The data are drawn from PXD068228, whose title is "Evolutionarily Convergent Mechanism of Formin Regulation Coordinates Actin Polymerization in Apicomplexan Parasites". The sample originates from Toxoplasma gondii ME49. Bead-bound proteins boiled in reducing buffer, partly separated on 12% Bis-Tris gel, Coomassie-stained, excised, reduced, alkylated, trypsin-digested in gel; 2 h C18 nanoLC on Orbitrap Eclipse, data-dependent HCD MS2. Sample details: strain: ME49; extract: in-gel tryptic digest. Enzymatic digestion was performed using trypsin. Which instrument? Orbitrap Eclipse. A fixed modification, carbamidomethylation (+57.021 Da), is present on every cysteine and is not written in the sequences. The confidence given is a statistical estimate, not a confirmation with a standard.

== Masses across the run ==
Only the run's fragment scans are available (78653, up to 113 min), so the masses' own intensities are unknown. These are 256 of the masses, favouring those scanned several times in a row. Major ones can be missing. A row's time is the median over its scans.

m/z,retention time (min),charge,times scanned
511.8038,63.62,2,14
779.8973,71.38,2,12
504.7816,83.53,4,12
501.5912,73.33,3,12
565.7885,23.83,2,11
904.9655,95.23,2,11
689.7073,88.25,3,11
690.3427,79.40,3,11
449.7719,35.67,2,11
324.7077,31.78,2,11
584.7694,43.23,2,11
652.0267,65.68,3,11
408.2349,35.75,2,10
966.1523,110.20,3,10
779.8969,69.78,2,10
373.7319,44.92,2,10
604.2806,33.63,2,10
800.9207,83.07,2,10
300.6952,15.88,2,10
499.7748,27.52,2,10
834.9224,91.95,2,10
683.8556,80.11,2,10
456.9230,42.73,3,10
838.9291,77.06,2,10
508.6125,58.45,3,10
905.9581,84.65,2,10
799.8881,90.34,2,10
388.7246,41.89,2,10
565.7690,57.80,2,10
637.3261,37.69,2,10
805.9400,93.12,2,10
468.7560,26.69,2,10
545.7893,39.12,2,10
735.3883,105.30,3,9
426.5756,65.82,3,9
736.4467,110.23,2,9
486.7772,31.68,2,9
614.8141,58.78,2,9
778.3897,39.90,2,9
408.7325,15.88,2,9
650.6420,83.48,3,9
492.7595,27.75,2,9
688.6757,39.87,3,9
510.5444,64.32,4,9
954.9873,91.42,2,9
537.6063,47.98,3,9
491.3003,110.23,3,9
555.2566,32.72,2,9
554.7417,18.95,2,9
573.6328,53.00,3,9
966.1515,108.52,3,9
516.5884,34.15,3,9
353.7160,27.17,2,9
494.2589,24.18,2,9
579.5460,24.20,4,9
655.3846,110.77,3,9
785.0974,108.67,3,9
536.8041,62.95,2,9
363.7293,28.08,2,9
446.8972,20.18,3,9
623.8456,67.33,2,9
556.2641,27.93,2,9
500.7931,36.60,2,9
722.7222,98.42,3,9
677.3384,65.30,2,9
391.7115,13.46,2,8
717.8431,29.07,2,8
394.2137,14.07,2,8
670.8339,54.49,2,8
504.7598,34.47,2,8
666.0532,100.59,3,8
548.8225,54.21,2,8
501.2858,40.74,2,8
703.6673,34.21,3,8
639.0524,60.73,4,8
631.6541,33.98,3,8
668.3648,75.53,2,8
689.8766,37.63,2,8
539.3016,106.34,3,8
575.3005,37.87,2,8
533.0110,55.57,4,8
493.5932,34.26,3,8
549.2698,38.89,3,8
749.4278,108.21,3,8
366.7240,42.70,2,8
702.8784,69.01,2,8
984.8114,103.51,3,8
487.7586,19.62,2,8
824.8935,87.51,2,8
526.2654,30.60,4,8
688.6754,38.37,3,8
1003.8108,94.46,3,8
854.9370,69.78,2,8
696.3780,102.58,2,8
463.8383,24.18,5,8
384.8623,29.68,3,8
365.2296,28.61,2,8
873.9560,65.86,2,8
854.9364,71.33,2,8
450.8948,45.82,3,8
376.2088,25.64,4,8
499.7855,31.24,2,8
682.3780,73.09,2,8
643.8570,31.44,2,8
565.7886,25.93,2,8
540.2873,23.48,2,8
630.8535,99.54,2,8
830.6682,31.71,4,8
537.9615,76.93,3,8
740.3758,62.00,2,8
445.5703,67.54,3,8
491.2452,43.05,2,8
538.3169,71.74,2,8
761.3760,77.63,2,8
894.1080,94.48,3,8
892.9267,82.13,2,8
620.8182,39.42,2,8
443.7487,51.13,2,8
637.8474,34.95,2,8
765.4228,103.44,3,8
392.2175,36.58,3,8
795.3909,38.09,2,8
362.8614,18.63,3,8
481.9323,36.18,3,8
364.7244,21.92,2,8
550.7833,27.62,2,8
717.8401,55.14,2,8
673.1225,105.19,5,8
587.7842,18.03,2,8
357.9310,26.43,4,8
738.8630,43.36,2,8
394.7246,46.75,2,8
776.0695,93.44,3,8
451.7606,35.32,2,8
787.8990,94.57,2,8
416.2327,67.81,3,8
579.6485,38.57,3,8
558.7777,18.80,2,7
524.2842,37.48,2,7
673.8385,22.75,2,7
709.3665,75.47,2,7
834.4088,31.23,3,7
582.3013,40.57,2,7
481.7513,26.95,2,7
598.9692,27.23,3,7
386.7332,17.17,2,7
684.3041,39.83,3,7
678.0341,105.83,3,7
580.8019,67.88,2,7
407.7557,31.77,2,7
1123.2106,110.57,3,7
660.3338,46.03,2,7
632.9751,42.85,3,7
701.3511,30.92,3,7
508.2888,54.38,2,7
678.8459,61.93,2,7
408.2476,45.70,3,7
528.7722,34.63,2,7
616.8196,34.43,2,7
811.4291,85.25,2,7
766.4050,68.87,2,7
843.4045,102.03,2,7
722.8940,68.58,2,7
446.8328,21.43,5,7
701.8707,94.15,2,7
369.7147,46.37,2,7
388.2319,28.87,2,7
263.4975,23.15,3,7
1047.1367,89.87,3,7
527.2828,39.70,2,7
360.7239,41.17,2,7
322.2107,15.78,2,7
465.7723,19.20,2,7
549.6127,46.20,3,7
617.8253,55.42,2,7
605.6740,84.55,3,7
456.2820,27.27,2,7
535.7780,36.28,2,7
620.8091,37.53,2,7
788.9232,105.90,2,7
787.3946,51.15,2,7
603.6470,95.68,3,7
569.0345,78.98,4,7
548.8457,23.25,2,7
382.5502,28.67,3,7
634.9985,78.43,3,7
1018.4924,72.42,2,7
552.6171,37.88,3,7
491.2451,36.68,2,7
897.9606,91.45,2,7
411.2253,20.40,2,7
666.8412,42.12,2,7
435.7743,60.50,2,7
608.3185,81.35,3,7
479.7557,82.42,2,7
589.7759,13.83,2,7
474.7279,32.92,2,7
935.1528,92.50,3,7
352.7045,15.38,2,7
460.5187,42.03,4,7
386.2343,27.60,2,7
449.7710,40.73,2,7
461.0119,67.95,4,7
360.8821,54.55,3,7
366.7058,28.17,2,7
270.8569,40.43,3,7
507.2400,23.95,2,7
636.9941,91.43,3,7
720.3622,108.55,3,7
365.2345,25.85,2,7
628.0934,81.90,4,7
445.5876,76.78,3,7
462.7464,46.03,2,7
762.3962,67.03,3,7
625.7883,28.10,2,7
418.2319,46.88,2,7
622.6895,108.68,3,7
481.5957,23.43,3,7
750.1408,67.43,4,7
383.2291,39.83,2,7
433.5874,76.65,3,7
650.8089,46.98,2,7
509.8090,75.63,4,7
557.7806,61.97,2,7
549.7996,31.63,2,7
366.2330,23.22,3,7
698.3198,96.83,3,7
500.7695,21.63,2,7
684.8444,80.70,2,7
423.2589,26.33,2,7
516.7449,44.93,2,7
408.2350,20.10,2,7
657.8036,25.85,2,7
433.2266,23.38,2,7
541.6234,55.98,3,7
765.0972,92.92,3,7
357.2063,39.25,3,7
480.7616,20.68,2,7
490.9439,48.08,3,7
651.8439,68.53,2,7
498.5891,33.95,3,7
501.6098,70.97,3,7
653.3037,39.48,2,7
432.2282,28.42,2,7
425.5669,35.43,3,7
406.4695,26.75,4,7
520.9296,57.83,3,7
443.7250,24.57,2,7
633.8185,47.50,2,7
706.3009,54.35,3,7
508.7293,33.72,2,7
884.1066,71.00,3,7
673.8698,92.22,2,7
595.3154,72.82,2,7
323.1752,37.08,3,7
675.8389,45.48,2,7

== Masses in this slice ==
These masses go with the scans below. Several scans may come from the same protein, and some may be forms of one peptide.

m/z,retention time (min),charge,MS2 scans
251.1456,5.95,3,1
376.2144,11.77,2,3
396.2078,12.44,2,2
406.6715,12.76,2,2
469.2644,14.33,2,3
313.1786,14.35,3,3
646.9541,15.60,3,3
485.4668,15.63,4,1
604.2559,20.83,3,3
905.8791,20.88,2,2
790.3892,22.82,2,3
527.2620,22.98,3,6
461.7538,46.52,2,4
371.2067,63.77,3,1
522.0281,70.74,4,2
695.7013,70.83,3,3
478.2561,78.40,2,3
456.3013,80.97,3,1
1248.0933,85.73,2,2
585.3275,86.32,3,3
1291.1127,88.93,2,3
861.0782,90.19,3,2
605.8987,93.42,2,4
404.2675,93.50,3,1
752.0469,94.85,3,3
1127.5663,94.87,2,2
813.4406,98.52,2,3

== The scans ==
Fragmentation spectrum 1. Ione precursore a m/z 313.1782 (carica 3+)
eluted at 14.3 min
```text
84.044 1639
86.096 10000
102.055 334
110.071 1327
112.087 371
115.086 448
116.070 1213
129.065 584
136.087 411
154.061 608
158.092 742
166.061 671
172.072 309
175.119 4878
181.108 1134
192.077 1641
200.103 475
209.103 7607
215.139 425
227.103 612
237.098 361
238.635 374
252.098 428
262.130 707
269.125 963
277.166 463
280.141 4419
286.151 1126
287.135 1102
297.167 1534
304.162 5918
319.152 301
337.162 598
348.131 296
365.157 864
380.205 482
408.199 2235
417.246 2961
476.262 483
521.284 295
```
Fragment matches: 175.119 y(1) +R; 304.162 y(2) +E; 417.246 y(3) +I; 209.103 b(2) +AH; 280.141 b(3) +A; 408.199 b(4) +Q; 521.284 b(5) +L; 158.092 y(1)-NH3; 286.151 y(2)-H2O; 287.135 y(2)-NH3; 262.130 b(3)-H2O; 181.108 a(2); 380.205 a(4); 200.103 internal AQ; 337.162 internal HAQ; 84.044 imm(E-H2O); 86.096 imm(L/I); 102.055 imm(E); 110.071 imm(H); 112.087 imm(R-NH3)
Suggested sequence: AHAQLIER
Estimated probability: 0.99

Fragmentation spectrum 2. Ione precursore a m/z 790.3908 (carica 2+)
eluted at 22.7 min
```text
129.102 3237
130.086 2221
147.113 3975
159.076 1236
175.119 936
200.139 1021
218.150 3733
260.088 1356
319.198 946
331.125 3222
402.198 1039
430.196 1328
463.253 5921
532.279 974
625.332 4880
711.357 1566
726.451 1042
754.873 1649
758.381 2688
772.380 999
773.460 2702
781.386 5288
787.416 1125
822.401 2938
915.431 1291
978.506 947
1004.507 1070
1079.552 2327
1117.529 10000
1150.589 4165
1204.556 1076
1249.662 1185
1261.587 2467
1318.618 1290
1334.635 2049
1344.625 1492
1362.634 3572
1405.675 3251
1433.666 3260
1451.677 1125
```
Fragment matches: 147.113 y(1) +K; 218.150 y(2) +A; 319.198 y(3) +T; 463.253 y(5) +SG; 822.401 y(8) +PFD; 978.506 y(9) +R; 1079.552 y(10) +T; 1150.589 y(11) +A; 1249.662 y(12) +V; 625.332 y(12)^2; 711.357 y(14)^2 +GD; 754.873 y(15)^2 +S; 159.076 b(2) +AS; 331.125 b(4) +GD; 430.196 b(5) +V; 758.381 b(8) +ATR; 1117.529 b(11) +PFD; 1204.556 b(12) +S; 1261.587 b(13) +G; 1362.634 b(14) +T; 1433.666 b(15) +A; 129.102 y(1)-H2O; 130.086 y(1)-NH3; 200.139 y(2)-H2O; 1344.625 b(14)-H2O; 402.198 a(5); 1334.635 a(14); 1405.675 a(15); 781.386 parent-H2O^2; 260.088 internal SGD
Suggested sequence: ASGDVATRPFDSGTAK
Estimated probability: 0.99

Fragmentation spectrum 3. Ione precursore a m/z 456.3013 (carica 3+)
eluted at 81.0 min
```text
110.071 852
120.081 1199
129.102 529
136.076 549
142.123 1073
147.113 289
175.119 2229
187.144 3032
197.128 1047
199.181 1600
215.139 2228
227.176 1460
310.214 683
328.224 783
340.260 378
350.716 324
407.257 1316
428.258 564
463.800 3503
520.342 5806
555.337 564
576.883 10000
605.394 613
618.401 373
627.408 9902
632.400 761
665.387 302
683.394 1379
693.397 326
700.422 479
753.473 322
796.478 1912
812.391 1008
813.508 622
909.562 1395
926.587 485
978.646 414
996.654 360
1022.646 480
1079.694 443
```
Fragment matches: 175.119 y(1) +R; 700.422 y(5); 350.716 y(5)^2; 813.508 y(6) +L; 407.257 y(6)^2; 926.587 y(7) +I; 463.800 y(7)^2; 520.342 y(8)^2 +L; 576.883 y(9)^2 +L; 627.408 y(10)^2 +T; 215.139 b(2) +IT; 328.224 b(3) +L; 555.337 y(4)-NH3; 683.394 y(5)-NH3; 796.478 y(6)-NH3; 909.562 y(7)-NH3; 1022.646 y(8)-NH3; 618.401 y(10)-H2O^2; 197.128 b(2)-H2O; 310.214 b(3)-H2O; 187.144 a(2); 199.181 internal LL-CO; 227.176 internal LL; 340.260 internal LLI
Suggested sequence: ITLLILQQIRR
Estimated probability: 0.99

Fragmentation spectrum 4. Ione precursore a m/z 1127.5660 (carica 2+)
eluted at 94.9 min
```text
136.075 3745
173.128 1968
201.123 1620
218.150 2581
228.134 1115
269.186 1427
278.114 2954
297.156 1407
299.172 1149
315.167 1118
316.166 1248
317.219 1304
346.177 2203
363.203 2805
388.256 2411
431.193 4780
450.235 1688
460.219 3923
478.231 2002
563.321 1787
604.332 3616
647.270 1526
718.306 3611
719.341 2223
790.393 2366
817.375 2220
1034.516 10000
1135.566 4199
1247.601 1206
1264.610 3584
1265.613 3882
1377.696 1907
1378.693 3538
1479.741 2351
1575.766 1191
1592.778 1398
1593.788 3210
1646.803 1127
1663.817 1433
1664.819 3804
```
Fragment matches: 218.150 y(2) +AK; 317.219 y(3) +V; 388.256 y(4) +A; 604.332 y(6) +SE; 790.393 y(8) +AD; 1034.516 y(10) +PF; 1135.566 y(11) +T; 1264.610 y(12) +E; 1377.696 y(13) +L; 1592.778 y(15) +NT; 1663.817 y(16) +A; 201.123 b(2) +SL; 478.231 b(5) +YGG; 1575.766 y(15)-NH3; 1646.803 y(16)-NH3; 346.177 b(3)-H2O; 460.219 b(5)-H2O; 173.128 a(2); 450.235 a(5); 228.134 internal GGI; 278.114 internal YGG; 299.172 internal IAN; 316.166 internal PFA; 431.193 internal PFAD; 647.270 internal PFADSE; 136.075 imm(Y); 1265.613 y(12) M+1
Suggested sequence: SLYGGIANTLETPFADSEAVAK
Estimated probability: 0.99

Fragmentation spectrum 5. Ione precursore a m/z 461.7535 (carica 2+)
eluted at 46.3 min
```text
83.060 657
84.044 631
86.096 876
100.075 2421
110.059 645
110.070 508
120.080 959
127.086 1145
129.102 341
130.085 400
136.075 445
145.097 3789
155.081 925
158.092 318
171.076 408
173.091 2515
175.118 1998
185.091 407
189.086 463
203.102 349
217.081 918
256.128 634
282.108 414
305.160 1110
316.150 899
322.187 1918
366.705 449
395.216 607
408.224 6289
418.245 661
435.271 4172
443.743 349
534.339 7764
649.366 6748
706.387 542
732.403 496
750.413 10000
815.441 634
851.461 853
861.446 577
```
Fragment matches: 175.118 y(1) +R; 322.187 y(2) +F; 435.271 y(3) +L; 534.339 y(4) +V; 649.366 y(5) +D; 750.413 y(6) +T; 851.461 y(7) +T; 173.091 b(2) +AT; 158.092 y(1)-NH3; 305.160 y(2)-NH3; 418.245 y(3)-NH3; 732.403 y(6)-H2O; 366.705 y(6)-H2O^2; 155.081 b(2)-H2O; 256.128 b(3)-H2O; 145.097 a(2); 185.091 internal TT-H2O; 189.086 internal TD-CO; 203.102 internal TT; 217.081 internal TD; 316.150 internal TDV; 86.096 imm(L/I); 120.080 imm(F)
Suggested sequence: ATTDVLFR
Estimated probability: 0.99

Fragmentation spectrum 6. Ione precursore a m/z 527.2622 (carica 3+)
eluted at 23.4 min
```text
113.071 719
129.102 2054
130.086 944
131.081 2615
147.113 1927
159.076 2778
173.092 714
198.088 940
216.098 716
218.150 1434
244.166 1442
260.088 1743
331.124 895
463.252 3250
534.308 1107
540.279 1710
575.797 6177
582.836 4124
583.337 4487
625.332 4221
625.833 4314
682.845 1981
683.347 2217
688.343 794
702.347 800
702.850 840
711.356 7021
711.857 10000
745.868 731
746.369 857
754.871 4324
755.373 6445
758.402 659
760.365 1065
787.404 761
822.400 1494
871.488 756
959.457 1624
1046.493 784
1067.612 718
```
Same neutral mass as scan 2, at another charge. Shared peaks include scan 2's b(4), y(1), y(2), y(5), y(8), y(12)^2, y(14)^2 and y(15)^2.
Fragment matches: 147.113 y(1) +K; 218.150 y(2) +A; 463.252 y(5) +SGT; 822.400 y(8) +PFD; 540.279 y(10)^2 +TR; 575.797 y(11)^2 +A; 625.332 y(12)^2 +V; 682.845 y(13)^2 +D; 711.356 y(14)^2 +G; 754.871 y(15)^2 +S; 159.076 b(2) +AS; 216.098 b(3) +G; 331.124 b(4) +D; 129.102 y(1)-H2O; 130.086 y(1)-NH3; 702.347 y(14)-H2O^2; 745.868 y(15)-H2O^2; 198.088 b(3)-H2O; 131.081 a(2); 173.092 internal AT; 260.088 internal SGD; 625.833 y(12)^2 M+1; 683.347 y(13)^2 M+1; 702.850 y(14)-H2O^2 M+1; 711.857 y(14)^2 M+1; 746.369 y(15)-H2O^2 M+1; 755.373 y(15)^2 M+1
Suggested sequence: ASGDVATRPFDSGTAK
Estimated probability: 0.99

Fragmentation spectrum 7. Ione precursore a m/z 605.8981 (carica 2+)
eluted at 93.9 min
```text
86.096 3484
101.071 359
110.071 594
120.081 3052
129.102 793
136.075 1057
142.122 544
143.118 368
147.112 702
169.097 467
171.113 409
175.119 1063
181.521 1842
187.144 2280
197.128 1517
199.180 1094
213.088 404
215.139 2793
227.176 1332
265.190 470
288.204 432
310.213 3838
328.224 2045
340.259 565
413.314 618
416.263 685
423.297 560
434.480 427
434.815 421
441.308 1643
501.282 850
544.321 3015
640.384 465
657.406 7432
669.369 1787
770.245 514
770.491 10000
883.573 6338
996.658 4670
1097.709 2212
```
Compared with scan 3, this peptide measures about 156.10 Da lighter. The peaks in common include that scan's b(2), b(3) and y(1). Moved by the same mass: that scan's y(5) to 544.321 (y(4) here), y(6) to 657.406 (y(5) here), y(7) to 770.491 (y(6) here).
Fragment matches: 175.119 y(1) +R; 288.204 y(2) +I; 416.263 y(3) +Q; 544.321 y(4) +Q; 657.406 y(5) +L; 770.491 y(6) +I; 883.573 y(7) +L; 996.658 y(8) +L; 1097.709 y(9) +T; 215.139 b(2) +IT; 328.224 b(3) +L; 441.308 b(4) +L; 640.384 y(5)-NH3; 197.128 b(2)-H2O; 310.213 b(3)-H2O; 423.297 b(4)-H2O; 187.144 a(2); 413.314 a(4); 199.180 internal LL-CO; 227.176 internal LL; 340.259 internal LLI; 86.096 imm(L/I); 101.071 imm(Q)
Suggested sequence: ITLLILQQIR
Estimated probability: 0.99

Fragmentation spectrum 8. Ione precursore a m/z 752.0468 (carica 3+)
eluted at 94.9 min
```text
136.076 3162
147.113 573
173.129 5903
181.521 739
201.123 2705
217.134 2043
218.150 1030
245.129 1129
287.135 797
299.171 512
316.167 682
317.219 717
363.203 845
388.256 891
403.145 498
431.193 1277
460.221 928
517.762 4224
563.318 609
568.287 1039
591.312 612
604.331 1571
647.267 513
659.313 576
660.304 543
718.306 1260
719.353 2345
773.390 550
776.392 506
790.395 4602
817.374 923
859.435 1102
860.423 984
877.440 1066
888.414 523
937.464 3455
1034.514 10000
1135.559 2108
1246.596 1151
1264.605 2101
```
The same neutral mass as scan 4, at another charge and at about the same time. The peaks in common include scan 4's y(2), y(3), y(4), y(6), y(8), y(10), y(11) and y(12).
Fragment matches: 147.113 y(1) +K; 218.150 y(2) +A; 317.219 y(3) +V; 388.256 y(4) +A; 604.331 y(6) +SE; 719.353 y(7) +D; 790.395 y(8) +A; 937.464 y(9) +F; 1034.514 y(10) +P; 517.762 y(10)^2; 1135.559 y(11) +T; 568.287 y(11)^2; 1264.605 y(12) +E; 201.123 b(2) +SL; 591.312 b(6); 776.392 b(8) +AN; 877.440 b(9) +T; 1246.596 y(12)-H2O; 460.221 b(5)-H2O; 859.435 b(9)-H2O; 860.423 b(9)-NH3; 173.129 a(2); 563.318 a(6); 217.134 internal PF-CO; 245.129 internal PF; 287.135 internal ANT; 299.171 internal IAN; 316.167 internal PFA; 403.145 internal ADSE; 431.193 internal PFAD; 647.267 internal PFADSE; 136.076 imm(Y)
Suggested sequence: SLYGGIANTLETPFADSEAVAK
Estimated probability: 0.99

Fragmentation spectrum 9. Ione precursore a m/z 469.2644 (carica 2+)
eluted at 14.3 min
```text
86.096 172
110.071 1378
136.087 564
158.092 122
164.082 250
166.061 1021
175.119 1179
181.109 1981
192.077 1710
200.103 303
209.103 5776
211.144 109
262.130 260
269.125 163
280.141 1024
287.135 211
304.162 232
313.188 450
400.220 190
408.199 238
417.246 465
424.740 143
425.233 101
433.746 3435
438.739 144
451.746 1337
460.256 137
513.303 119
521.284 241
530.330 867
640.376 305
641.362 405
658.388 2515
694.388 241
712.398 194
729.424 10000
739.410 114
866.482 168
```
Same neutral mass as scan 1, in a different charge state and at about the same time. Shared peaks include scan 1's b(2), b(3), b(4), b(5), y(1), y(2) and y(3).
Fragment matches: 175.119 y(1) +R; 304.162 y(2) +E; 417.246 y(3) +I; 530.330 y(4) +L; 658.388 y(5) +Q; 729.424 y(6) +A; 866.482 y(7) +H; 433.746 y(7)^2; 209.103 b(2) +AH; 280.141 b(3) +A; 408.199 b(4) +Q; 521.284 b(5) +L; 158.092 y(1)-NH3; 287.135 y(2)-NH3; 400.220 y(3)-NH3; 513.303 y(4)-NH3; 640.376 y(5)-H2O; 641.362 y(5)-NH3; 712.398 y(6)-NH3; 424.740 y(7)-H2O^2; 425.233 y(7)-NH3^2; 262.130 b(3)-H2O; 181.109 a(2); 460.256 parent-H2O^2; 200.103 internal AQ; 313.188 internal AQL; 86.096 imm(L/I); 110.071 imm(H)
Suggested sequence: AHAQLIER
Estimated probability: 0.99

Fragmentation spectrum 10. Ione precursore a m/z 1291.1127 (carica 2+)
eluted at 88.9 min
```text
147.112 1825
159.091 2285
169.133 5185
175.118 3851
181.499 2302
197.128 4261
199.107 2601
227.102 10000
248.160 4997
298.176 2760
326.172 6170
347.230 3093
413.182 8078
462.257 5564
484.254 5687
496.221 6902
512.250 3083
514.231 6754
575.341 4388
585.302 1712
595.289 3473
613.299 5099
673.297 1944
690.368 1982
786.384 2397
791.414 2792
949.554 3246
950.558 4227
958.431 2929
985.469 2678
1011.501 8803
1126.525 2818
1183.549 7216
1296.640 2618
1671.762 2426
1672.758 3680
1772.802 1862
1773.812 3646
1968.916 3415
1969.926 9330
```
Fragment matches: 147.112 y(1) +K; 248.160 y(2) +T; 347.230 y(3) +V; 462.257 y(4) +D; 575.341 y(5) +I; 690.368 y(6) +D; 791.414 y(7) +T; 1011.501 y(9) +GY; 1126.525 y(10) +D; 1183.549 y(11) +G; 1296.640 y(12) +L; 1671.762 y(16); 1772.802 y(17) +T; 1968.916 y(19) +PV; 197.128 b(2) +VP; 326.172 b(3) +E; 512.250 b(4) +W; 613.299 b(5) +T; 595.289 b(5)-H2O; 169.133 a(2); 298.176 a(3); 484.254 a(4); 585.302 a(5); 199.107 internal TP; 227.102 internal PE; 413.182 internal PEW; 514.231 internal PEWT; 159.091 imm(W); 1672.758 y(16) M+1; 1773.812 y(17) M+1
Suggested sequence: VPEWTPVTGSCALGDGYTDIDVTK
Estimated probability: 0.99

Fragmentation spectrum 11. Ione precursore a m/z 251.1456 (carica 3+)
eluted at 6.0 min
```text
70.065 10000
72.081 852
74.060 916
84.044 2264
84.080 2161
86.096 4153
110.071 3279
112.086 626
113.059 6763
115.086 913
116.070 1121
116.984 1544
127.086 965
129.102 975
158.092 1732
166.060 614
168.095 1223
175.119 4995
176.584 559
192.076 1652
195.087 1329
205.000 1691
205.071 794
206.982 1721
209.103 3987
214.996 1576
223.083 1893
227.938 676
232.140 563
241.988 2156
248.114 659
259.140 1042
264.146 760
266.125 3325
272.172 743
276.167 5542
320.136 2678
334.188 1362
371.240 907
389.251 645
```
Fragment matches: 175.119 y(1) +R; 276.167 y(2) +T; 389.251 y(3) +L; 209.103 b(2) +AH; 266.125 b(3) +G; 158.092 y(1)-NH3; 259.140 y(2)-NH3; 371.240 y(3)-H2O; 248.114 b(3)-H2O; 195.087 internal HG; 70.065 imm(P); 74.060 imm(T); 86.096 imm(L/I); 110.071 imm(H); 112.086 imm(R-NH3)
Suggested sequence: AHGPLTR
Estimated probability: 0.98

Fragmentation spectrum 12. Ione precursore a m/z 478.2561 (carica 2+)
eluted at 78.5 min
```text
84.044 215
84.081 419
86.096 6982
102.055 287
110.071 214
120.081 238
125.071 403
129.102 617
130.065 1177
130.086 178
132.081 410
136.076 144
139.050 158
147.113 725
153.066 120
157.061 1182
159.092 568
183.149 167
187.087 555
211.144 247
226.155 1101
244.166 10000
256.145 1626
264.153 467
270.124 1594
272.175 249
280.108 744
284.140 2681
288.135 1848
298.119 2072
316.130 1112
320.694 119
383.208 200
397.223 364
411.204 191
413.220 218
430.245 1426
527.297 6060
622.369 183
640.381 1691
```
Fragment matches: 147.113 y(1) +K; 244.166 y(2) +P; 430.245 y(3) +W; 527.297 y(4) +P; 264.153 y(4)^2; 640.381 y(5) +I; 320.694 y(5)^2; 316.130 b(2) +EW; 129.102 y(1)-H2O; 130.086 y(1)-NH3; 226.155 y(2)-H2O; 413.220 y(3)-NH3; 298.119 b(2)-H2O; 411.204 b(3)-H2O; 102.055 a(1); 288.135 a(2); 183.149 internal IP-CO; 211.144 internal IP; 256.145 internal PW-CO; 284.140 internal PW; 397.223 internal WIP; 84.044 imm(E-H2O); 84.081 imm(K-NH3); 86.096 imm(L/I); 159.092 imm(W)
Suggested sequence: EWIPWPK
Estimated probability: 0.99

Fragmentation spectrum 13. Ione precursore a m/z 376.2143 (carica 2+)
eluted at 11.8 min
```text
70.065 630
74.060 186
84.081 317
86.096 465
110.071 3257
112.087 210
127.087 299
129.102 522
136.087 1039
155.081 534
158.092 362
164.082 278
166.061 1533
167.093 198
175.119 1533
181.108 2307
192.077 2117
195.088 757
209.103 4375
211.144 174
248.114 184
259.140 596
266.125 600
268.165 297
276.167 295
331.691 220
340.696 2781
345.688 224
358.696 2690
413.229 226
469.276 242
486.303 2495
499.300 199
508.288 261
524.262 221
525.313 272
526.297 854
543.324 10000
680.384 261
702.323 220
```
Same neutral mass as scan 11, in a different charge state, but 6 min later. Shared peaks include scan 11's b(2), b(3), y(1) and y(2).
Fragment matches: 175.119 y(1) +R; 276.167 y(2) +T; 486.303 y(4) +PL; 543.324 y(5) +G; 680.384 y(6) +H; 340.696 y(6)^2; 209.103 b(2) +AH; 266.125 b(3) +G; 158.092 y(1)-NH3; 259.140 y(2)-NH3; 469.276 y(4)-NH3; 525.313 y(5)-H2O; 526.297 y(5)-NH3; 331.691 y(6)-H2O^2; 248.114 b(3)-H2O; 181.108 a(2); 127.087 internal GP-CO; 155.081 internal GP; 167.093 internal HG-CO; 195.088 internal HG; 211.144 internal PL; 268.165 internal GPL; 70.065 imm(P); 74.060 imm(T); 86.096 imm(L/I); 110.071 imm(H); 112.087 imm(R-NH3)
Suggested sequence: AHGPLTR
Estimated probability: 0.99

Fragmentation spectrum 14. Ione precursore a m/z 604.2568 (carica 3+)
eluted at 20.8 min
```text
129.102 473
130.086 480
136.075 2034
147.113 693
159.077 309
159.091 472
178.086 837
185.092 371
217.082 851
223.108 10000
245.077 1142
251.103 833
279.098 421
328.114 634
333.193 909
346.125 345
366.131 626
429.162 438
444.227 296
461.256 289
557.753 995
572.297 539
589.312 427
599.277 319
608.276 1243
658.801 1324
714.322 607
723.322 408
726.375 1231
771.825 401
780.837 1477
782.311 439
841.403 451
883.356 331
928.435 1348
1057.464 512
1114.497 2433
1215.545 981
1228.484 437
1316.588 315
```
Fragment matches: 147.113 y(1) +K; 333.193 y(2) +W; 461.256 y(3) +Q; 589.312 y(4) +Q; 726.375 y(5) +H; 841.403 y(6) +D; 928.435 y(7) +S; 1057.464 y(8) +E; 1114.497 y(9) +G; 557.753 y(9)^2; 1215.545 y(10) +T; 608.276 y(10)^2; 1316.588 y(11) +T; 658.801 y(11)^2; 723.322 y(12)^2 +E; 780.837 y(13)^2 +D; 251.103 b(2) +SY; 366.131 b(3) +D; 129.102 y(1)-H2O; 130.086 y(1)-NH3; 444.227 y(3)-NH3; 599.277 y(10)-H2O^2; 714.322 y(12)-H2O^2; 771.825 y(13)-H2O^2; 223.108 a(2); 159.077 internal TG; 217.082 internal ES; 245.077 internal DE; 279.098 internal YD; 328.114 internal DET-H2O; 346.125 internal DET; 136.075 imm(Y); 159.091 imm(W)
Suggested sequence: SYDETTGESDHQQWK
Estimated probability: 0.99

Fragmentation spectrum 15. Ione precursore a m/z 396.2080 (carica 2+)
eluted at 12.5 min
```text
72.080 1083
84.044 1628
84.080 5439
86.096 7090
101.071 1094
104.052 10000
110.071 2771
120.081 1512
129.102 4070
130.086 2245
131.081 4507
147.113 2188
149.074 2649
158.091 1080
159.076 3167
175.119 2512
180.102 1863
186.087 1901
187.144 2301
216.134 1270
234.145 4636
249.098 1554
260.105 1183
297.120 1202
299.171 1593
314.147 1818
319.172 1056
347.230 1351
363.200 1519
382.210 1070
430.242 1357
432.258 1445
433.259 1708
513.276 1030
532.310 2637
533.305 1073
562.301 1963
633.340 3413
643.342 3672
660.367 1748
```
Fragment matches: 147.113 y(1) +K; 234.145 y(2) +S; 347.230 y(3) +I; 532.310 y(5) +NA; 660.367 y(6) +Q; 260.105 b(2) +MQ; 129.102 y(1)-H2O; 130.086 y(1)-NH3; 216.134 y(2)-H2O; 643.342 y(6)-NH3; 299.171 internal NAI; 314.147 internal QNA; 84.044 imm(Q-NH3); 84.080 imm(K-NH3); 86.096 imm(L/I); 101.071 imm(Q); 104.052 imm(M)
Suggested sequence: MQNAISK
Estimated probability: 0.99

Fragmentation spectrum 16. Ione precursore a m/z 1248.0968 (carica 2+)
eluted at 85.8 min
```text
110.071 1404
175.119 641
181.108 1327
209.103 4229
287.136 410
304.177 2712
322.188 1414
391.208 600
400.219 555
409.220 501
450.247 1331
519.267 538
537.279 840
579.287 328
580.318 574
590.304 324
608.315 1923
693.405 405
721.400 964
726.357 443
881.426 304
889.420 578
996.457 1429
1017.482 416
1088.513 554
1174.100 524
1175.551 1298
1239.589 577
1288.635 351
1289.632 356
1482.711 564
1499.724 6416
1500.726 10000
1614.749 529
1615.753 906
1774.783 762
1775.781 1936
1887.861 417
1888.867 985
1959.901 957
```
Fragment matches: 175.119 y(1) +R; 450.247 y(4) +GAF; 579.287 y(5) +E; 726.357 y(6) +F; 889.420 y(7) +Y; 1017.482 y(8) +Q; 1088.513 y(9) +A; 1175.551 y(10) +S; 1288.635 y(11) +I; 1499.724 y(13) +PN; 1614.749 y(14) +D; 1774.783 y(15) +C; 1887.861 y(16) +I; 209.103 b(2) +HA; 322.188 b(3) +L; 409.220 b(4) +S; 537.279 b(5) +Q; 608.315 b(6) +A; 721.400 b(7) +I; 881.426 b(8) +C; 996.457 b(9) +D; 1482.711 y(13)-NH3; 304.177 b(3)-H2O; 391.208 b(4)-H2O; 519.267 b(5)-H2O; 590.304 b(6)-H2O; 181.108 a(2); 580.318 a(6); 693.405 a(7); 1239.589 parent-NH3^2; 287.136 internal SQA; 400.219 internal ALSQ; 110.071 imm(H); 1289.632 y(11) M+1; 1500.726 y(13) M+1; 1615.753 y(14) M+1
Suggested sequence: HALSQAICDPNISAQYFEGAFR
Estimated probability: 0.99

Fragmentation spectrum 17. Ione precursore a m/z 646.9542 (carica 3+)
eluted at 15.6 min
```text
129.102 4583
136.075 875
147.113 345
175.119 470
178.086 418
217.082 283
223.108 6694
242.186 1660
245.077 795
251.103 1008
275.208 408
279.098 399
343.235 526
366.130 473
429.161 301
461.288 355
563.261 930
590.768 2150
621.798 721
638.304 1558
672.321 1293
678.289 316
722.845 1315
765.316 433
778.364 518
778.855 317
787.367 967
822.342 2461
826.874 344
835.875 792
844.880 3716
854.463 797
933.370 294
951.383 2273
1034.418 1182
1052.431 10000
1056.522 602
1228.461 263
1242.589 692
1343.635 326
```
Relative to scan 14, the neutral mass is about 128.09 Da heavier. Shared peaks include scan 14's b(2), b(3) and y(1). Moved by the same mass, divided by the ion's charge: that scan's y(2) to 461.288 (y(3) here), y(5) to 854.463 (y(6) here), y(7) to 1056.522 (y(8) here), y(9) to 1242.589 (y(10) here), y(9)^2 to 621.798 (y(10)^2 here).
Fragment matches: 147.113 y(1) +K; 275.208 y(2) +K; 461.288 y(3) +W; 854.463 y(6) +HQQ; 1056.522 y(8) +SD; 1242.589 y(10) +GE; 621.798 y(10)^2; 1343.635 y(11) +T; 672.321 y(11)^2; 722.845 y(12)^2 +T; 787.367 y(13)^2 +E; 844.880 y(14)^2 +D; 251.103 b(2) +SY; 366.130 b(3) +D; 129.102 y(1)-H2O; 778.364 y(13)-H2O^2; 778.855 y(13)-NH3^2; 835.875 y(14)-H2O^2; 223.108 a(2); 217.082 internal ES; 245.077 internal DE; 279.098 internal YD; 136.075 imm(Y)
Suggested sequence: SYDETTGESDHQQWKK
Estimated probability: 0.99

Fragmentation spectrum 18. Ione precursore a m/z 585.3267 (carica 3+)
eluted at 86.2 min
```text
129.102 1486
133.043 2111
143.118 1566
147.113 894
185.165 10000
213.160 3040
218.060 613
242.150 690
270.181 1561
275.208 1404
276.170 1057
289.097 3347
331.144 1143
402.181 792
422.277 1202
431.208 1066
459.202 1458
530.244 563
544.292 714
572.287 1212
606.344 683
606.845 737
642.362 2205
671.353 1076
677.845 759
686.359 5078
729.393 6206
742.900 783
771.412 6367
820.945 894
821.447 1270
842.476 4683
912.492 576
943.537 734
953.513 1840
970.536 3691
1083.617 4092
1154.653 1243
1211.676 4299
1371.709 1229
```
Fragment matches: 147.113 y(1) +K; 275.208 y(2) +K; 422.277 y(3) +F; 642.362 y(5) +GY; 729.393 y(6) +S; 842.476 y(7) +I; 970.536 y(8) +Q; 1083.617 y(9) +L; 1154.653 y(10) +A; 1211.676 y(11) +G; 606.344 y(11)^2; 1371.709 y(12) +C; 686.359 y(12)^2; 742.900 y(13)^2 +L; 771.412 y(14)^2 +G; 820.945 y(15)^2 +V; 213.160 b(2) +LV; 270.181 b(3) +G; 671.353 b(7); 912.492 b(9) +LQ; 129.102 y(1)-H2O; 953.513 y(8)-NH3; 677.845 y(12)-NH3^2; 185.165 a(2); 218.060 internal CG; 242.150 internal LQ; 276.170 internal FK; 289.097 internal CGA; 331.144 internal GLC; 402.181 internal LCGA; 133.043 imm(C(cam)); 606.845 y(11)^2 M+1; 821.447 y(15)^2 M+1
Suggested sequence: LVGLCGALQISGYFKK
Estimated probability: 0.99

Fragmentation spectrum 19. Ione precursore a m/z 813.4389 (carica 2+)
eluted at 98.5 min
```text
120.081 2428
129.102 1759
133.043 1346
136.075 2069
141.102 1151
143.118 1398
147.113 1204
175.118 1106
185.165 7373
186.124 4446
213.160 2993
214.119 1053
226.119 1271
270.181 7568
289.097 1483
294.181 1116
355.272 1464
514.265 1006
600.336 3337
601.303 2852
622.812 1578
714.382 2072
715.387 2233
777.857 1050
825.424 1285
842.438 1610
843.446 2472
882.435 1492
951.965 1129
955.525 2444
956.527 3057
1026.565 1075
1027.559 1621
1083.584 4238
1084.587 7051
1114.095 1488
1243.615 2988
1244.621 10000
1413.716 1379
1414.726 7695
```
Compared with scan 18, the neutral mass is about 128.10 Da lighter. Recurring here: that scan's b(2), b(3) and y(1). Shifted by that mass: that scan's y(3) to 294.181 (y(2) here), y(5) to 514.265 (y(4) here), y(6) to 601.303 (y(5) here), y(7) to 714.382 (y(6) here), y(8) to 842.438 (y(7) here).
Fragment matches: 147.113 y(1) +K; 294.181 y(2) +F; 514.265 y(4) +GY; 601.303 y(5) +S; 714.382 y(6) +I; 842.438 y(7) +Q; 955.525 y(8) +L; 1026.565 y(9) +A; 1083.584 y(10) +G; 1243.615 y(11) +C; 1413.716 y(13) +GL; 213.160 b(2) +LV; 270.181 b(3) +G; 129.102 y(1)-H2O; 185.165 a(2); 289.097 internal CGA; 120.081 imm(F); 133.043 imm(C(cam)); 136.075 imm(Y)
Suggested sequence: LVGLCGALQISGYFK
Estimated probability: 0.99

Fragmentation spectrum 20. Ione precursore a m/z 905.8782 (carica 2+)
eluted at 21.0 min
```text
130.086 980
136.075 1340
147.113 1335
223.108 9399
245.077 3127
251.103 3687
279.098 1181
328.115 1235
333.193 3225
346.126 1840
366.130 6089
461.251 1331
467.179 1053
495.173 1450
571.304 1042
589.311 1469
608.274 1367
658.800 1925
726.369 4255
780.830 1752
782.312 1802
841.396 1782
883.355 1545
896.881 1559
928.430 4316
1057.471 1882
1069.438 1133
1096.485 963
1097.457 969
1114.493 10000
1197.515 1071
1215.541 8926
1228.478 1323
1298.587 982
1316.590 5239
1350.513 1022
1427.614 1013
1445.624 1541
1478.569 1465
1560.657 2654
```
Same neutral mass as scan 14, at another charge and at about the same time. The peaks in common include scan 14's y(7), y(8), y(9), y(10), y(10)^2, y(11), y(11)^2 and y(13)^2.
Fragment matches: 147.113 y(1) +K; 333.193 y(2) +W; 461.251 y(3) +Q; 589.311 y(4) +Q; 726.369 y(5) +H; 841.396 y(6) +D; 928.430 y(7) +S; 1057.471 y(8) +E; 1114.493 y(9) +G; 1215.541 y(10) +T; 608.274 y(10)^2; 1316.590 y(11) +T; 658.800 y(11)^2; 1445.624 y(12) +E; 1560.657 y(13) +D; 780.830 y(13)^2; 251.103 b(2) +SY; 366.130 b(3) +D; 495.173 b(4) +E; 1350.513 b(12); 1478.569 b(13) +Q; 130.086 y(1)-NH3; 571.304 y(4)-H2O; 1096.485 y(9)-H2O; 1097.457 y(9)-NH3; 1298.587 y(11)-H2O; 1427.614 y(12)-H2O; 223.108 a(2); 467.179 a(4); 896.881 parent-H2O^2; 245.077 internal DE; 279.098 internal YD; 328.115 internal DET-H2O; 346.126 internal DET; 136.075 imm(Y)
Suggested sequence: SYDETTGESDHQQWK
Estimated probability: 0.99

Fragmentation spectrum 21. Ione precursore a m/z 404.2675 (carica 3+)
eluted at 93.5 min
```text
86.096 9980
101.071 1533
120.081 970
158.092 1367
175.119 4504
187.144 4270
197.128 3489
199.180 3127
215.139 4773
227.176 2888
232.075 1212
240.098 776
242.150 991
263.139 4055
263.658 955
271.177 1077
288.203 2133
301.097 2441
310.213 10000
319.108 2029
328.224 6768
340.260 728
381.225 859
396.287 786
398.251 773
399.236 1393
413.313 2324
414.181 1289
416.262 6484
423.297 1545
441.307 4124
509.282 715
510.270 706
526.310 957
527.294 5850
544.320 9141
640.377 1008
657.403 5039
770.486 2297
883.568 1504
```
Same neutral mass as scan 7, at another charge and at about the same time. Recurring here: that scan's b(4), y(1), y(2), y(3), y(4), y(5), y(6) and y(7).
Fragment matches: 175.119 y(1) +R; 288.203 y(2) +I; 416.262 y(3) +Q; 544.320 y(4) +Q; 657.403 y(5) +L; 770.486 y(6) +I; 883.568 y(7) +L; 215.139 b(2) +IT; 328.224 b(3) +L; 441.307 b(4) +L; 158.092 y(1)-NH3; 271.177 y(2)-NH3; 398.251 y(3)-H2O; 399.236 y(3)-NH3; 526.310 y(4)-H2O; 527.294 y(4)-NH3; 640.377 y(5)-NH3; 197.128 b(2)-H2O; 310.213 b(3)-H2O; 423.297 b(4)-H2O; 187.144 a(2); 413.313 a(4); 199.180 internal LL-CO; 227.176 internal LL; 242.150 internal LQ; 340.260 internal LLI; 86.096 imm(L/I); 101.071 imm(Q)
Suggested sequence: ITLLILQQIR
Estimated probability: 0.99

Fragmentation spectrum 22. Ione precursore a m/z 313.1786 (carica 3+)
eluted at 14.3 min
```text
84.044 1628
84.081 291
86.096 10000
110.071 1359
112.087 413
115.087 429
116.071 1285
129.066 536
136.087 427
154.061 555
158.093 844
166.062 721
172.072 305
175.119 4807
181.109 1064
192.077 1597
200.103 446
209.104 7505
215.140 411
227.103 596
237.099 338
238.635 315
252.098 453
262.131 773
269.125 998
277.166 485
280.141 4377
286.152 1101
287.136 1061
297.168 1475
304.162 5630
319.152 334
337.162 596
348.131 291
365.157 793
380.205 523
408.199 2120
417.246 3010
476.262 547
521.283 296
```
Same neutral mass as scan 9, in a different charge state and at about the same time. Recurring here: scan 9's b(2), b(3), b(4), b(5), y(1), y(2) and y(3).
Fragment matches: 175.119 y(1) +R; 304.162 y(2) +E; 417.246 y(3) +I; 209.104 b(2) +AH; 280.141 b(3) +A; 408.199 b(4) +Q; 521.283 b(5) +L; 158.093 y(1)-NH3; 286.152 y(2)-H2O; 287.136 y(2)-NH3; 262.131 b(3)-H2O; 181.109 a(2); 380.205 a(4); 200.103 internal AQ; 337.162 internal HAQ; 84.044 imm(E-H2O); 86.096 imm(L/I); 110.071 imm(H); 112.087 imm(R-NH3)
Suggested sequence: AHAQLIER
Estimated probability: 0.99

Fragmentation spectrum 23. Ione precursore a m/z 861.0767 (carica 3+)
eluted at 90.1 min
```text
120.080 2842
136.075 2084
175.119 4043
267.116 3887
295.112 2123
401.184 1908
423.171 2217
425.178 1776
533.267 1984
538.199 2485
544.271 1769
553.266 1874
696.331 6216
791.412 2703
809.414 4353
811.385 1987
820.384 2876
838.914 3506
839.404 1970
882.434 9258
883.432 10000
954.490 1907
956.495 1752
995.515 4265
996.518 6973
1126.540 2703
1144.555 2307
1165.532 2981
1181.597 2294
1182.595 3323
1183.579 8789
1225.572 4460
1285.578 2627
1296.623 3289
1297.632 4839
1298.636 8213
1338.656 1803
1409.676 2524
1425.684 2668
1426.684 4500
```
Same neutral mass as scan 10, at another charge. Recurring here: scan 10's y(7), y(10) and y(12).
Fragment matches: 791.412 y(7); 954.490 y(8) +Y; 1126.540 y(10) +DG; 1296.623 y(12) +LG; 809.414 b(7); 1285.578 b(12); 1165.532 y(11)-H2O; 136.075 imm(Y); 1297.632 y(12) M+1
Suggested sequence: VPEWTPVTGSCALGDGYTDIDVTK
Estimated probability: 0.60
Likely also present: M[Oxidation]FQDWLSVYATADR, charge 2, m/z 859.89; its peaks: 175.119 y(1); 295.112 b(2); 533.267 y(5); 696.331 y(6); 995.515 y(9); 1181.597 y(10)

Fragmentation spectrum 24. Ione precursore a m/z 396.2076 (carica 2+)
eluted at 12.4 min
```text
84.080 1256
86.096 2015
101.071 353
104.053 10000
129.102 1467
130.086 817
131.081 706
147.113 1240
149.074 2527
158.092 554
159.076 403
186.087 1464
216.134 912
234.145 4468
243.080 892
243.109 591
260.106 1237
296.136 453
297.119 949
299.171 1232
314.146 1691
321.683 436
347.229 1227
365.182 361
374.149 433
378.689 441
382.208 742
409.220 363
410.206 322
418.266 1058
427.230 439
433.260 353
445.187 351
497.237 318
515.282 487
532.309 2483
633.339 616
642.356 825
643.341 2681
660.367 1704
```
Same precursor as scan 15 and at about the same time. Shared peaks include that scan's b(2), y(1), y(2), y(3), y(5) and y(6).
Fragment matches: 147.113 y(1) +K; 234.145 y(2) +S; 347.229 y(3) +I; 418.266 y(4) +A; 532.309 y(5) +N; 660.367 y(6) +Q; 260.106 b(2) +MQ; 374.149 b(3) +N; 445.187 b(4) +A; 129.102 y(1)-H2O; 130.086 y(1)-NH3; 216.134 y(2)-H2O; 515.282 y(5)-NH3; 642.356 y(6)-H2O; 643.341 y(6)-NH3; 321.683 y(6)-H2O^2; 243.080 b(2)-NH3; 158.092 internal NA-CO; 186.087 internal NA; 243.109 internal QN; 299.171 internal NAI; 314.146 internal QNA; 427.230 internal QNAI; 84.080 imm(K-NH3); 86.096 imm(L/I); 101.071 imm(Q); 104.053 imm(M)
Suggested sequence: MQNAISK
Estimated probability: 0.99

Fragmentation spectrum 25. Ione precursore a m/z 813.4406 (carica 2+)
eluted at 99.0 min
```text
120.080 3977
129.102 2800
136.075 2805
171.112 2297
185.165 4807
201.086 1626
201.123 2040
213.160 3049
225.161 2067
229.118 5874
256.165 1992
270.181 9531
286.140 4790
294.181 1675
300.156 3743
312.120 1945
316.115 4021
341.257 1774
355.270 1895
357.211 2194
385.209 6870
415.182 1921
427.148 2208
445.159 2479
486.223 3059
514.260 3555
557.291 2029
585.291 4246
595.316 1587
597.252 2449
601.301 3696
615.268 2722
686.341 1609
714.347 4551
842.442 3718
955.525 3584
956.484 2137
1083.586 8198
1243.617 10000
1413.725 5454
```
The same precursor as scan 19 and at about the same time. Shared peaks include scan 19's b(3), y(2), y(5), y(7), y(8), y(10), y(11) and y(13).
Fragment matches: 294.181 y(2) +FK; 601.301 y(5) +SGY; 842.442 y(7) +QI; 955.525 y(8) +L; 1083.586 y(10) +GA; 1243.617 y(11) +C; 1413.725 y(13) +GL; 213.160 b(2) +LV; 270.181 b(3) +G; 129.102 y(1)-H2O; 185.165 a(2); 171.112 internal GL; 201.123 internal IS; 120.080 imm(F); 136.075 imm(Y)
Suggested sequence: LVGLCGALQISGYFK
Estimated probability: 0.99

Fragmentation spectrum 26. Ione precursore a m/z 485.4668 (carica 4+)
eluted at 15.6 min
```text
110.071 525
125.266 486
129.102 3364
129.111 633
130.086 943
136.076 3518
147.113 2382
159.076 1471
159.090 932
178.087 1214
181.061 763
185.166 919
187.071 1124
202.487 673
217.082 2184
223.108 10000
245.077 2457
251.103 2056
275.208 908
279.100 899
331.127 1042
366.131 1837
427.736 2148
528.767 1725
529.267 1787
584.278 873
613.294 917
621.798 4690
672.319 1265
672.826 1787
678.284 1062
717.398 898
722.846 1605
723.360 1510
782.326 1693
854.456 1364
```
Same neutral mass as scan 17, in a different charge state and at about the same time. Recurring here: scan 17's b(2), b(3), y(1), y(2), y(6), y(10)^2, y(11)^2 and y(12)^2.
Fragment matches: 147.113 y(1) +K; 275.208 y(2) +K; 717.398 y(5) +QQW; 854.456 y(6) +H; 427.736 y(6)^2; 528.767 y(8)^2 +SD; 621.798 y(10)^2 +GE; 672.319 y(11)^2 +T; 722.846 y(12)^2 +T; 251.103 b(2) +SY; 366.131 b(3) +D; 129.102 y(1)-H2O; 130.086 y(1)-NH3; 584.278 y(9)-H2O^2; 223.108 a(2); 159.076 internal TG; 187.071 internal GE; 217.082 internal ES; 245.077 internal DE; 279.100 internal YD; 110.071 imm(H); 136.076 imm(Y); 159.090 imm(W); 529.267 y(8)^2 M+1; 672.826 y(11)^2 M+1
Suggested sequence: SYDETTGESDHQQWKK
Estimated probability: 0.99

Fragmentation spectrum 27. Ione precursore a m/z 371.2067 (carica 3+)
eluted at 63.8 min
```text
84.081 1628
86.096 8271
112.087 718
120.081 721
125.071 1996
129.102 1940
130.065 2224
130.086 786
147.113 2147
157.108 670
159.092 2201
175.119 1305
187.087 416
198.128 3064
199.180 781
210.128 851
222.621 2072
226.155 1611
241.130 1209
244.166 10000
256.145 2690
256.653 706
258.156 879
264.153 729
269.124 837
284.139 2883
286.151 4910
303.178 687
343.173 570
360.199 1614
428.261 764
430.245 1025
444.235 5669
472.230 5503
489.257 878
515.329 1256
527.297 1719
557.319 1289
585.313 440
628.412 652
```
Relative to scan 12, this peptide measures about 156.10 Da heavier. The peaks in common include scan 12's y(1), y(2), y(3), y(4) and y(4)^2. Moved by the same mass: scan 12's b(2) to 472.230 (b(3) here).
Fragment matches: 147.113 y(1) +K; 244.166 y(2) +P; 430.245 y(3) +W; 527.297 y(4) +P; 264.153 y(4)^2; 286.151 b(2) +RE; 472.230 b(3) +W; 585.313 b(4) +I; 129.102 y(1)-H2O; 130.086 y(1)-NH3; 226.155 y(2)-H2O; 269.124 b(2)-NH3; 258.156 a(2); 444.235 a(3); 557.319 a(4); 256.145 internal PW-CO; 284.139 internal PW; 84.081 imm(K-NH3); 86.096 imm(L/I); 112.087 imm(R-NH3); 159.092 imm(W)
Suggested sequence: REWIPWPK
Estimated probability: 0.99

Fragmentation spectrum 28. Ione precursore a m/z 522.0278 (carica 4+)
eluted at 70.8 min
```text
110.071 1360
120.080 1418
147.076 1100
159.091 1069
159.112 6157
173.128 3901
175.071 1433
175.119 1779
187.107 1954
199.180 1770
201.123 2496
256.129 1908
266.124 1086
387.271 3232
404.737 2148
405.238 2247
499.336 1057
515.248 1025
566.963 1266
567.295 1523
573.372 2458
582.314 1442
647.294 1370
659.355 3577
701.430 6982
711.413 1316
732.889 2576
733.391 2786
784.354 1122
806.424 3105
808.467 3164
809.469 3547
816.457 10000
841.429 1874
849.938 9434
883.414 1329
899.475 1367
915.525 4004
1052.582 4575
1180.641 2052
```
Fragment matches: 175.119 y(1) +R; 387.271 y(3) +LV; 573.372 y(5) +SV; 701.430 y(7) +GA; 816.457 y(8) +D; 915.525 y(9) +V; 1052.582 y(10) +H; 1180.641 y(11) +Q; 659.355 y(12)^2 +H; 732.889 y(13)^2 +F; 806.424 y(14)^2 +F; 849.938 y(15)^2 +S; 566.963 y(15)^3; 899.475 y(16)^2 +V; 201.123 b(2) +LS; 582.314 y(11)-NH3^2; 841.429 y(15)-NH3^2; 173.128 a(2); 147.076 internal SS-CO; 159.112 internal SV-CO; 175.071 internal SS; 187.107 internal SV; 266.124 internal HQ; 110.071 imm(H); 120.080 imm(F); 567.295 y(15)^3 M+1; 733.391 y(13)^2 M+1
Suggested sequence: LSSVSFFHQHVDGASVLVR
Estimated probability: 0.99

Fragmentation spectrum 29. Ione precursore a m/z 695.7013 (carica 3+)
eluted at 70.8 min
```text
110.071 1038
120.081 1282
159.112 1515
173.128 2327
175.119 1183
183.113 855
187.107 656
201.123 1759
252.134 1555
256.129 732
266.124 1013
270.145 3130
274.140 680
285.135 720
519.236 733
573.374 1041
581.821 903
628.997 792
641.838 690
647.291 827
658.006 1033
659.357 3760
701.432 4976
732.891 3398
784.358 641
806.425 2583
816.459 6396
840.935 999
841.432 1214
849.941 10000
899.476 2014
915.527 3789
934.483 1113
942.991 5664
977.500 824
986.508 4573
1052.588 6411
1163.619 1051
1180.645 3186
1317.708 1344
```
The same neutral mass as scan 28, in a different charge state and at about the same time. Shared peaks include scan 28's y(9), y(10), y(11), y(12)^2, y(13)^2, y(14)^2, y(15)^2 and y(16)^2.
Fragment matches: 175.119 y(1) +R; 573.374 y(5); 701.432 y(7) +GA; 816.459 y(8) +D; 915.527 y(9) +V; 1052.588 y(10) +H; 1180.645 y(11) +Q; 1317.708 y(12) +H; 659.357 y(12)^2; 732.891 y(13)^2 +F; 806.425 y(14)^2 +F; 849.941 y(15)^2 +S; 899.476 y(16)^2 +V; 942.991 y(17)^2 +S; 628.997 y(17)^3; 986.508 y(18)^2 +S; 658.006 y(18)^3; 201.123 b(2) +LS; 1163.619 y(11)-NH3; 581.821 y(11)-H2O^2; 840.935 y(15)-H2O^2; 841.432 y(15)-NH3^2; 934.483 y(17)-NH3^2; 977.500 y(18)-H2O^2; 183.113 b(2)-H2O; 270.145 b(3)-H2O; 173.128 a(2); 159.112 internal SV-CO; 187.107 internal SV; 256.129 internal SSV-H2O; 266.124 internal HQ; 274.140 internal SSV; 285.135 internal FH; 519.236 internal SFFH; 110.071 imm(H); 120.081 imm(F)
Suggested sequence: LSSVSFFHQHVDGASVLVR
Estimated probability: 0.99

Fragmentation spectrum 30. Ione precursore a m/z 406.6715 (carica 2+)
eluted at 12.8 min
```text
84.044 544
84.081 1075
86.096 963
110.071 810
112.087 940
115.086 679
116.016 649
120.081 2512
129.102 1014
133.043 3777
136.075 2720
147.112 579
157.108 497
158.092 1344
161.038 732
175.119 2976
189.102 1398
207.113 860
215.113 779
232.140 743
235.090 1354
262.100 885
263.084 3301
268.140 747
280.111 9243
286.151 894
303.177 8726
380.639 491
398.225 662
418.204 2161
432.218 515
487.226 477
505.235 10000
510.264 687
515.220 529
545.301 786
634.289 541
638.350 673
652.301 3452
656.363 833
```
Fragment matches: 175.119 y(1) +R; 232.140 y(2) +G; 303.177 y(3) +A; 418.204 y(4) +D; 505.235 y(5) +S; 652.301 y(6) +F; 157.108 y(1)-H2O; 158.092 y(1)-NH3; 215.113 y(2)-NH3; 286.151 y(3)-NH3; 487.226 y(5)-H2O; 634.289 y(6)-H2O; 133.043 a(1); 280.111 a(2); 112.087 imm(R-NH3); 120.081 imm(F)
Suggested sequence: CFSDAGR
Estimated probability: 0.99

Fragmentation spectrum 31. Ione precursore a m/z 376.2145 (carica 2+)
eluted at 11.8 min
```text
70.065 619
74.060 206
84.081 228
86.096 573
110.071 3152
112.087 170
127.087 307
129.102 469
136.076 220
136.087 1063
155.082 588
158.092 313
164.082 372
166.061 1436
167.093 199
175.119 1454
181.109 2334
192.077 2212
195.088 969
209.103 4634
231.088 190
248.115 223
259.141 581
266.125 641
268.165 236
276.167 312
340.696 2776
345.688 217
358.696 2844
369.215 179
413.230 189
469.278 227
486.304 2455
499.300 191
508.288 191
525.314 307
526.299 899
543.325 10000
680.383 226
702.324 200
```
Same precursor as scan 13 and at about the same time. Recurring here: that scan's b(2), b(3), y(1), y(2), y(4), y(5), y(6) and y(6)^2.
Fragment matches: 175.119 y(1) +R; 276.167 y(2) +T; 486.304 y(4) +PL; 543.325 y(5) +G; 680.383 y(6) +H; 340.696 y(6)^2; 209.103 b(2) +AH; 266.125 b(3) +G; 158.092 y(1)-NH3; 259.141 y(2)-NH3; 469.278 y(4)-NH3; 525.314 y(5)-H2O; 526.299 y(5)-NH3; 248.115 b(3)-H2O; 181.109 a(2); 127.087 internal GP-CO; 155.082 internal GP; 167.093 internal HG-CO; 195.088 internal HG; 268.165 internal GPL; 369.215 internal GPLT; 70.065 imm(P); 74.060 imm(T); 86.096 imm(L/I); 110.071 imm(H); 112.087 imm(R-NH3)
Suggested sequence: AHGPLTR
Estimated probability: 0.99

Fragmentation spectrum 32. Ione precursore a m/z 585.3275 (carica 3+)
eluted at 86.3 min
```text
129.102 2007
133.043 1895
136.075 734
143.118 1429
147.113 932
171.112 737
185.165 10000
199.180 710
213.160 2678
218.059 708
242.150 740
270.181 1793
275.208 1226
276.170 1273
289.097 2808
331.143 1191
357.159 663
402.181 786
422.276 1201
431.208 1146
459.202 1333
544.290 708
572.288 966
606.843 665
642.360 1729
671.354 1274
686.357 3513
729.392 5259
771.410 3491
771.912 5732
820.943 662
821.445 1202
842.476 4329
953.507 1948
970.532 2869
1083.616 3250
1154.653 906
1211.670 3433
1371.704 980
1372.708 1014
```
Same precursor as scan 18 and at about the same time. Shared peaks include that scan's y(8), y(9), y(10), y(11), y(12), y(12)^2, y(14)^2 and y(15)^2.
Fragment matches: 147.113 y(1) +K; 275.208 y(2) +K; 422.276 y(3) +F; 642.360 y(5) +GY; 729.392 y(6) +S; 842.476 y(7) +I; 970.532 y(8) +Q; 1083.616 y(9) +L; 1154.653 y(10) +A; 1211.670 y(11) +G; 1371.704 y(12) +C; 686.357 y(12)^2; 771.410 y(14)^2 +GL; 820.943 y(15)^2 +V; 213.160 b(2) +LV; 270.181 b(3) +G; 671.354 b(7); 129.102 y(1)-H2O; 953.507 y(8)-NH3; 185.165 a(2); 143.118 internal GL-CO; 171.112 internal GL; 218.059 internal CG; 242.150 internal LQ; 276.170 internal FK; 289.097 internal CGA; 331.143 internal GLC; 402.181 internal LCGA; 133.043 imm(C(cam)); 136.075 imm(Y); 771.912 y(14)^2 M+1; 821.445 y(15)^2 M+1; 1372.708 y(12) M+1
Suggested sequence: LVGLCGALQISGYFKK
Estimated probability: 0.99

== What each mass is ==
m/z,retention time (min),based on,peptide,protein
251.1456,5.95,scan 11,AHGPLTR,RON4
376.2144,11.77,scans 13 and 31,AHGPLTR,RON4
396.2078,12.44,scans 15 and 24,MQNAISK,RON4
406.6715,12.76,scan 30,CFSDAGR,RON4
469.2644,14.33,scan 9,AHAQLIER,RON4
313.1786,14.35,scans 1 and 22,AHAQLIER,RON4
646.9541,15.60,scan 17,SYDETTGESDHQQWKK,RON4
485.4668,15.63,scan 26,SYDETTGESDHQQWKK,RON4
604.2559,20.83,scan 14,SYDETTGESDHQQWK,RON4
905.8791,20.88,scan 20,SYDETTGESDHQQWK,RON4
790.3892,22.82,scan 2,ASGDVATRPFDSGTAK,RON4
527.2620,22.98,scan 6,ASGDVATRPFDSGTAK,RON4
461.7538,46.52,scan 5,ATTDVLFR,RON4
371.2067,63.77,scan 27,REWIPWPK,RON4
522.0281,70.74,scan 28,LSSVSFFHQHVDGASVLVR,RON4
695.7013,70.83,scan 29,LSSVSFFHQHVDGASVLVR,RON4
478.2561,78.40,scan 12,EWIPWPK,RON4
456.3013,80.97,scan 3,ITLLILQQIRR,RON4
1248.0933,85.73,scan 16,HALSQAICDPNISAQYFEGAFR,RON4
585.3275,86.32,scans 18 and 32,LVGLCGALQISGYFKK,RON4
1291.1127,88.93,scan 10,VPEWTPVTGSCALGDGYTDIDVTK,RON4
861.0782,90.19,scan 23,VPEWTPVTGSCALGDGYTDIDVTK (uncertain),"RON4, if the peptide is right"
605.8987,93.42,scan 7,ITLLILQQIR,RON4
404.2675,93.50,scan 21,ITLLILQQIR,RON4
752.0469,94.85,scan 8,SLYGGIANTLETPFADSEAVAK,RON4
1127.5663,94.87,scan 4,SLYGGIANTLETPFADSEAVAK,RON4
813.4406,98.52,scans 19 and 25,LVGLCGALQISGYFK,RON4

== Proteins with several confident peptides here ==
- Scans 1, 2, 3, 4, 5, 6, 7, 8, 9, 10, 11, 12, 13, 14, 15, 16, 17, 18, 19, 20, 21, 22, 24, 25, 26, 27, 28, 29, 30, 31 and 32: 18 peptides of Rhoptry neck protein 4 (RON4, B6KJ32). These scans cover residues 497-561, 606-613, 624-639, 662-677, 682-703, 718-759 and 770-791 of its 984 residues. Scan 23 may belong here too.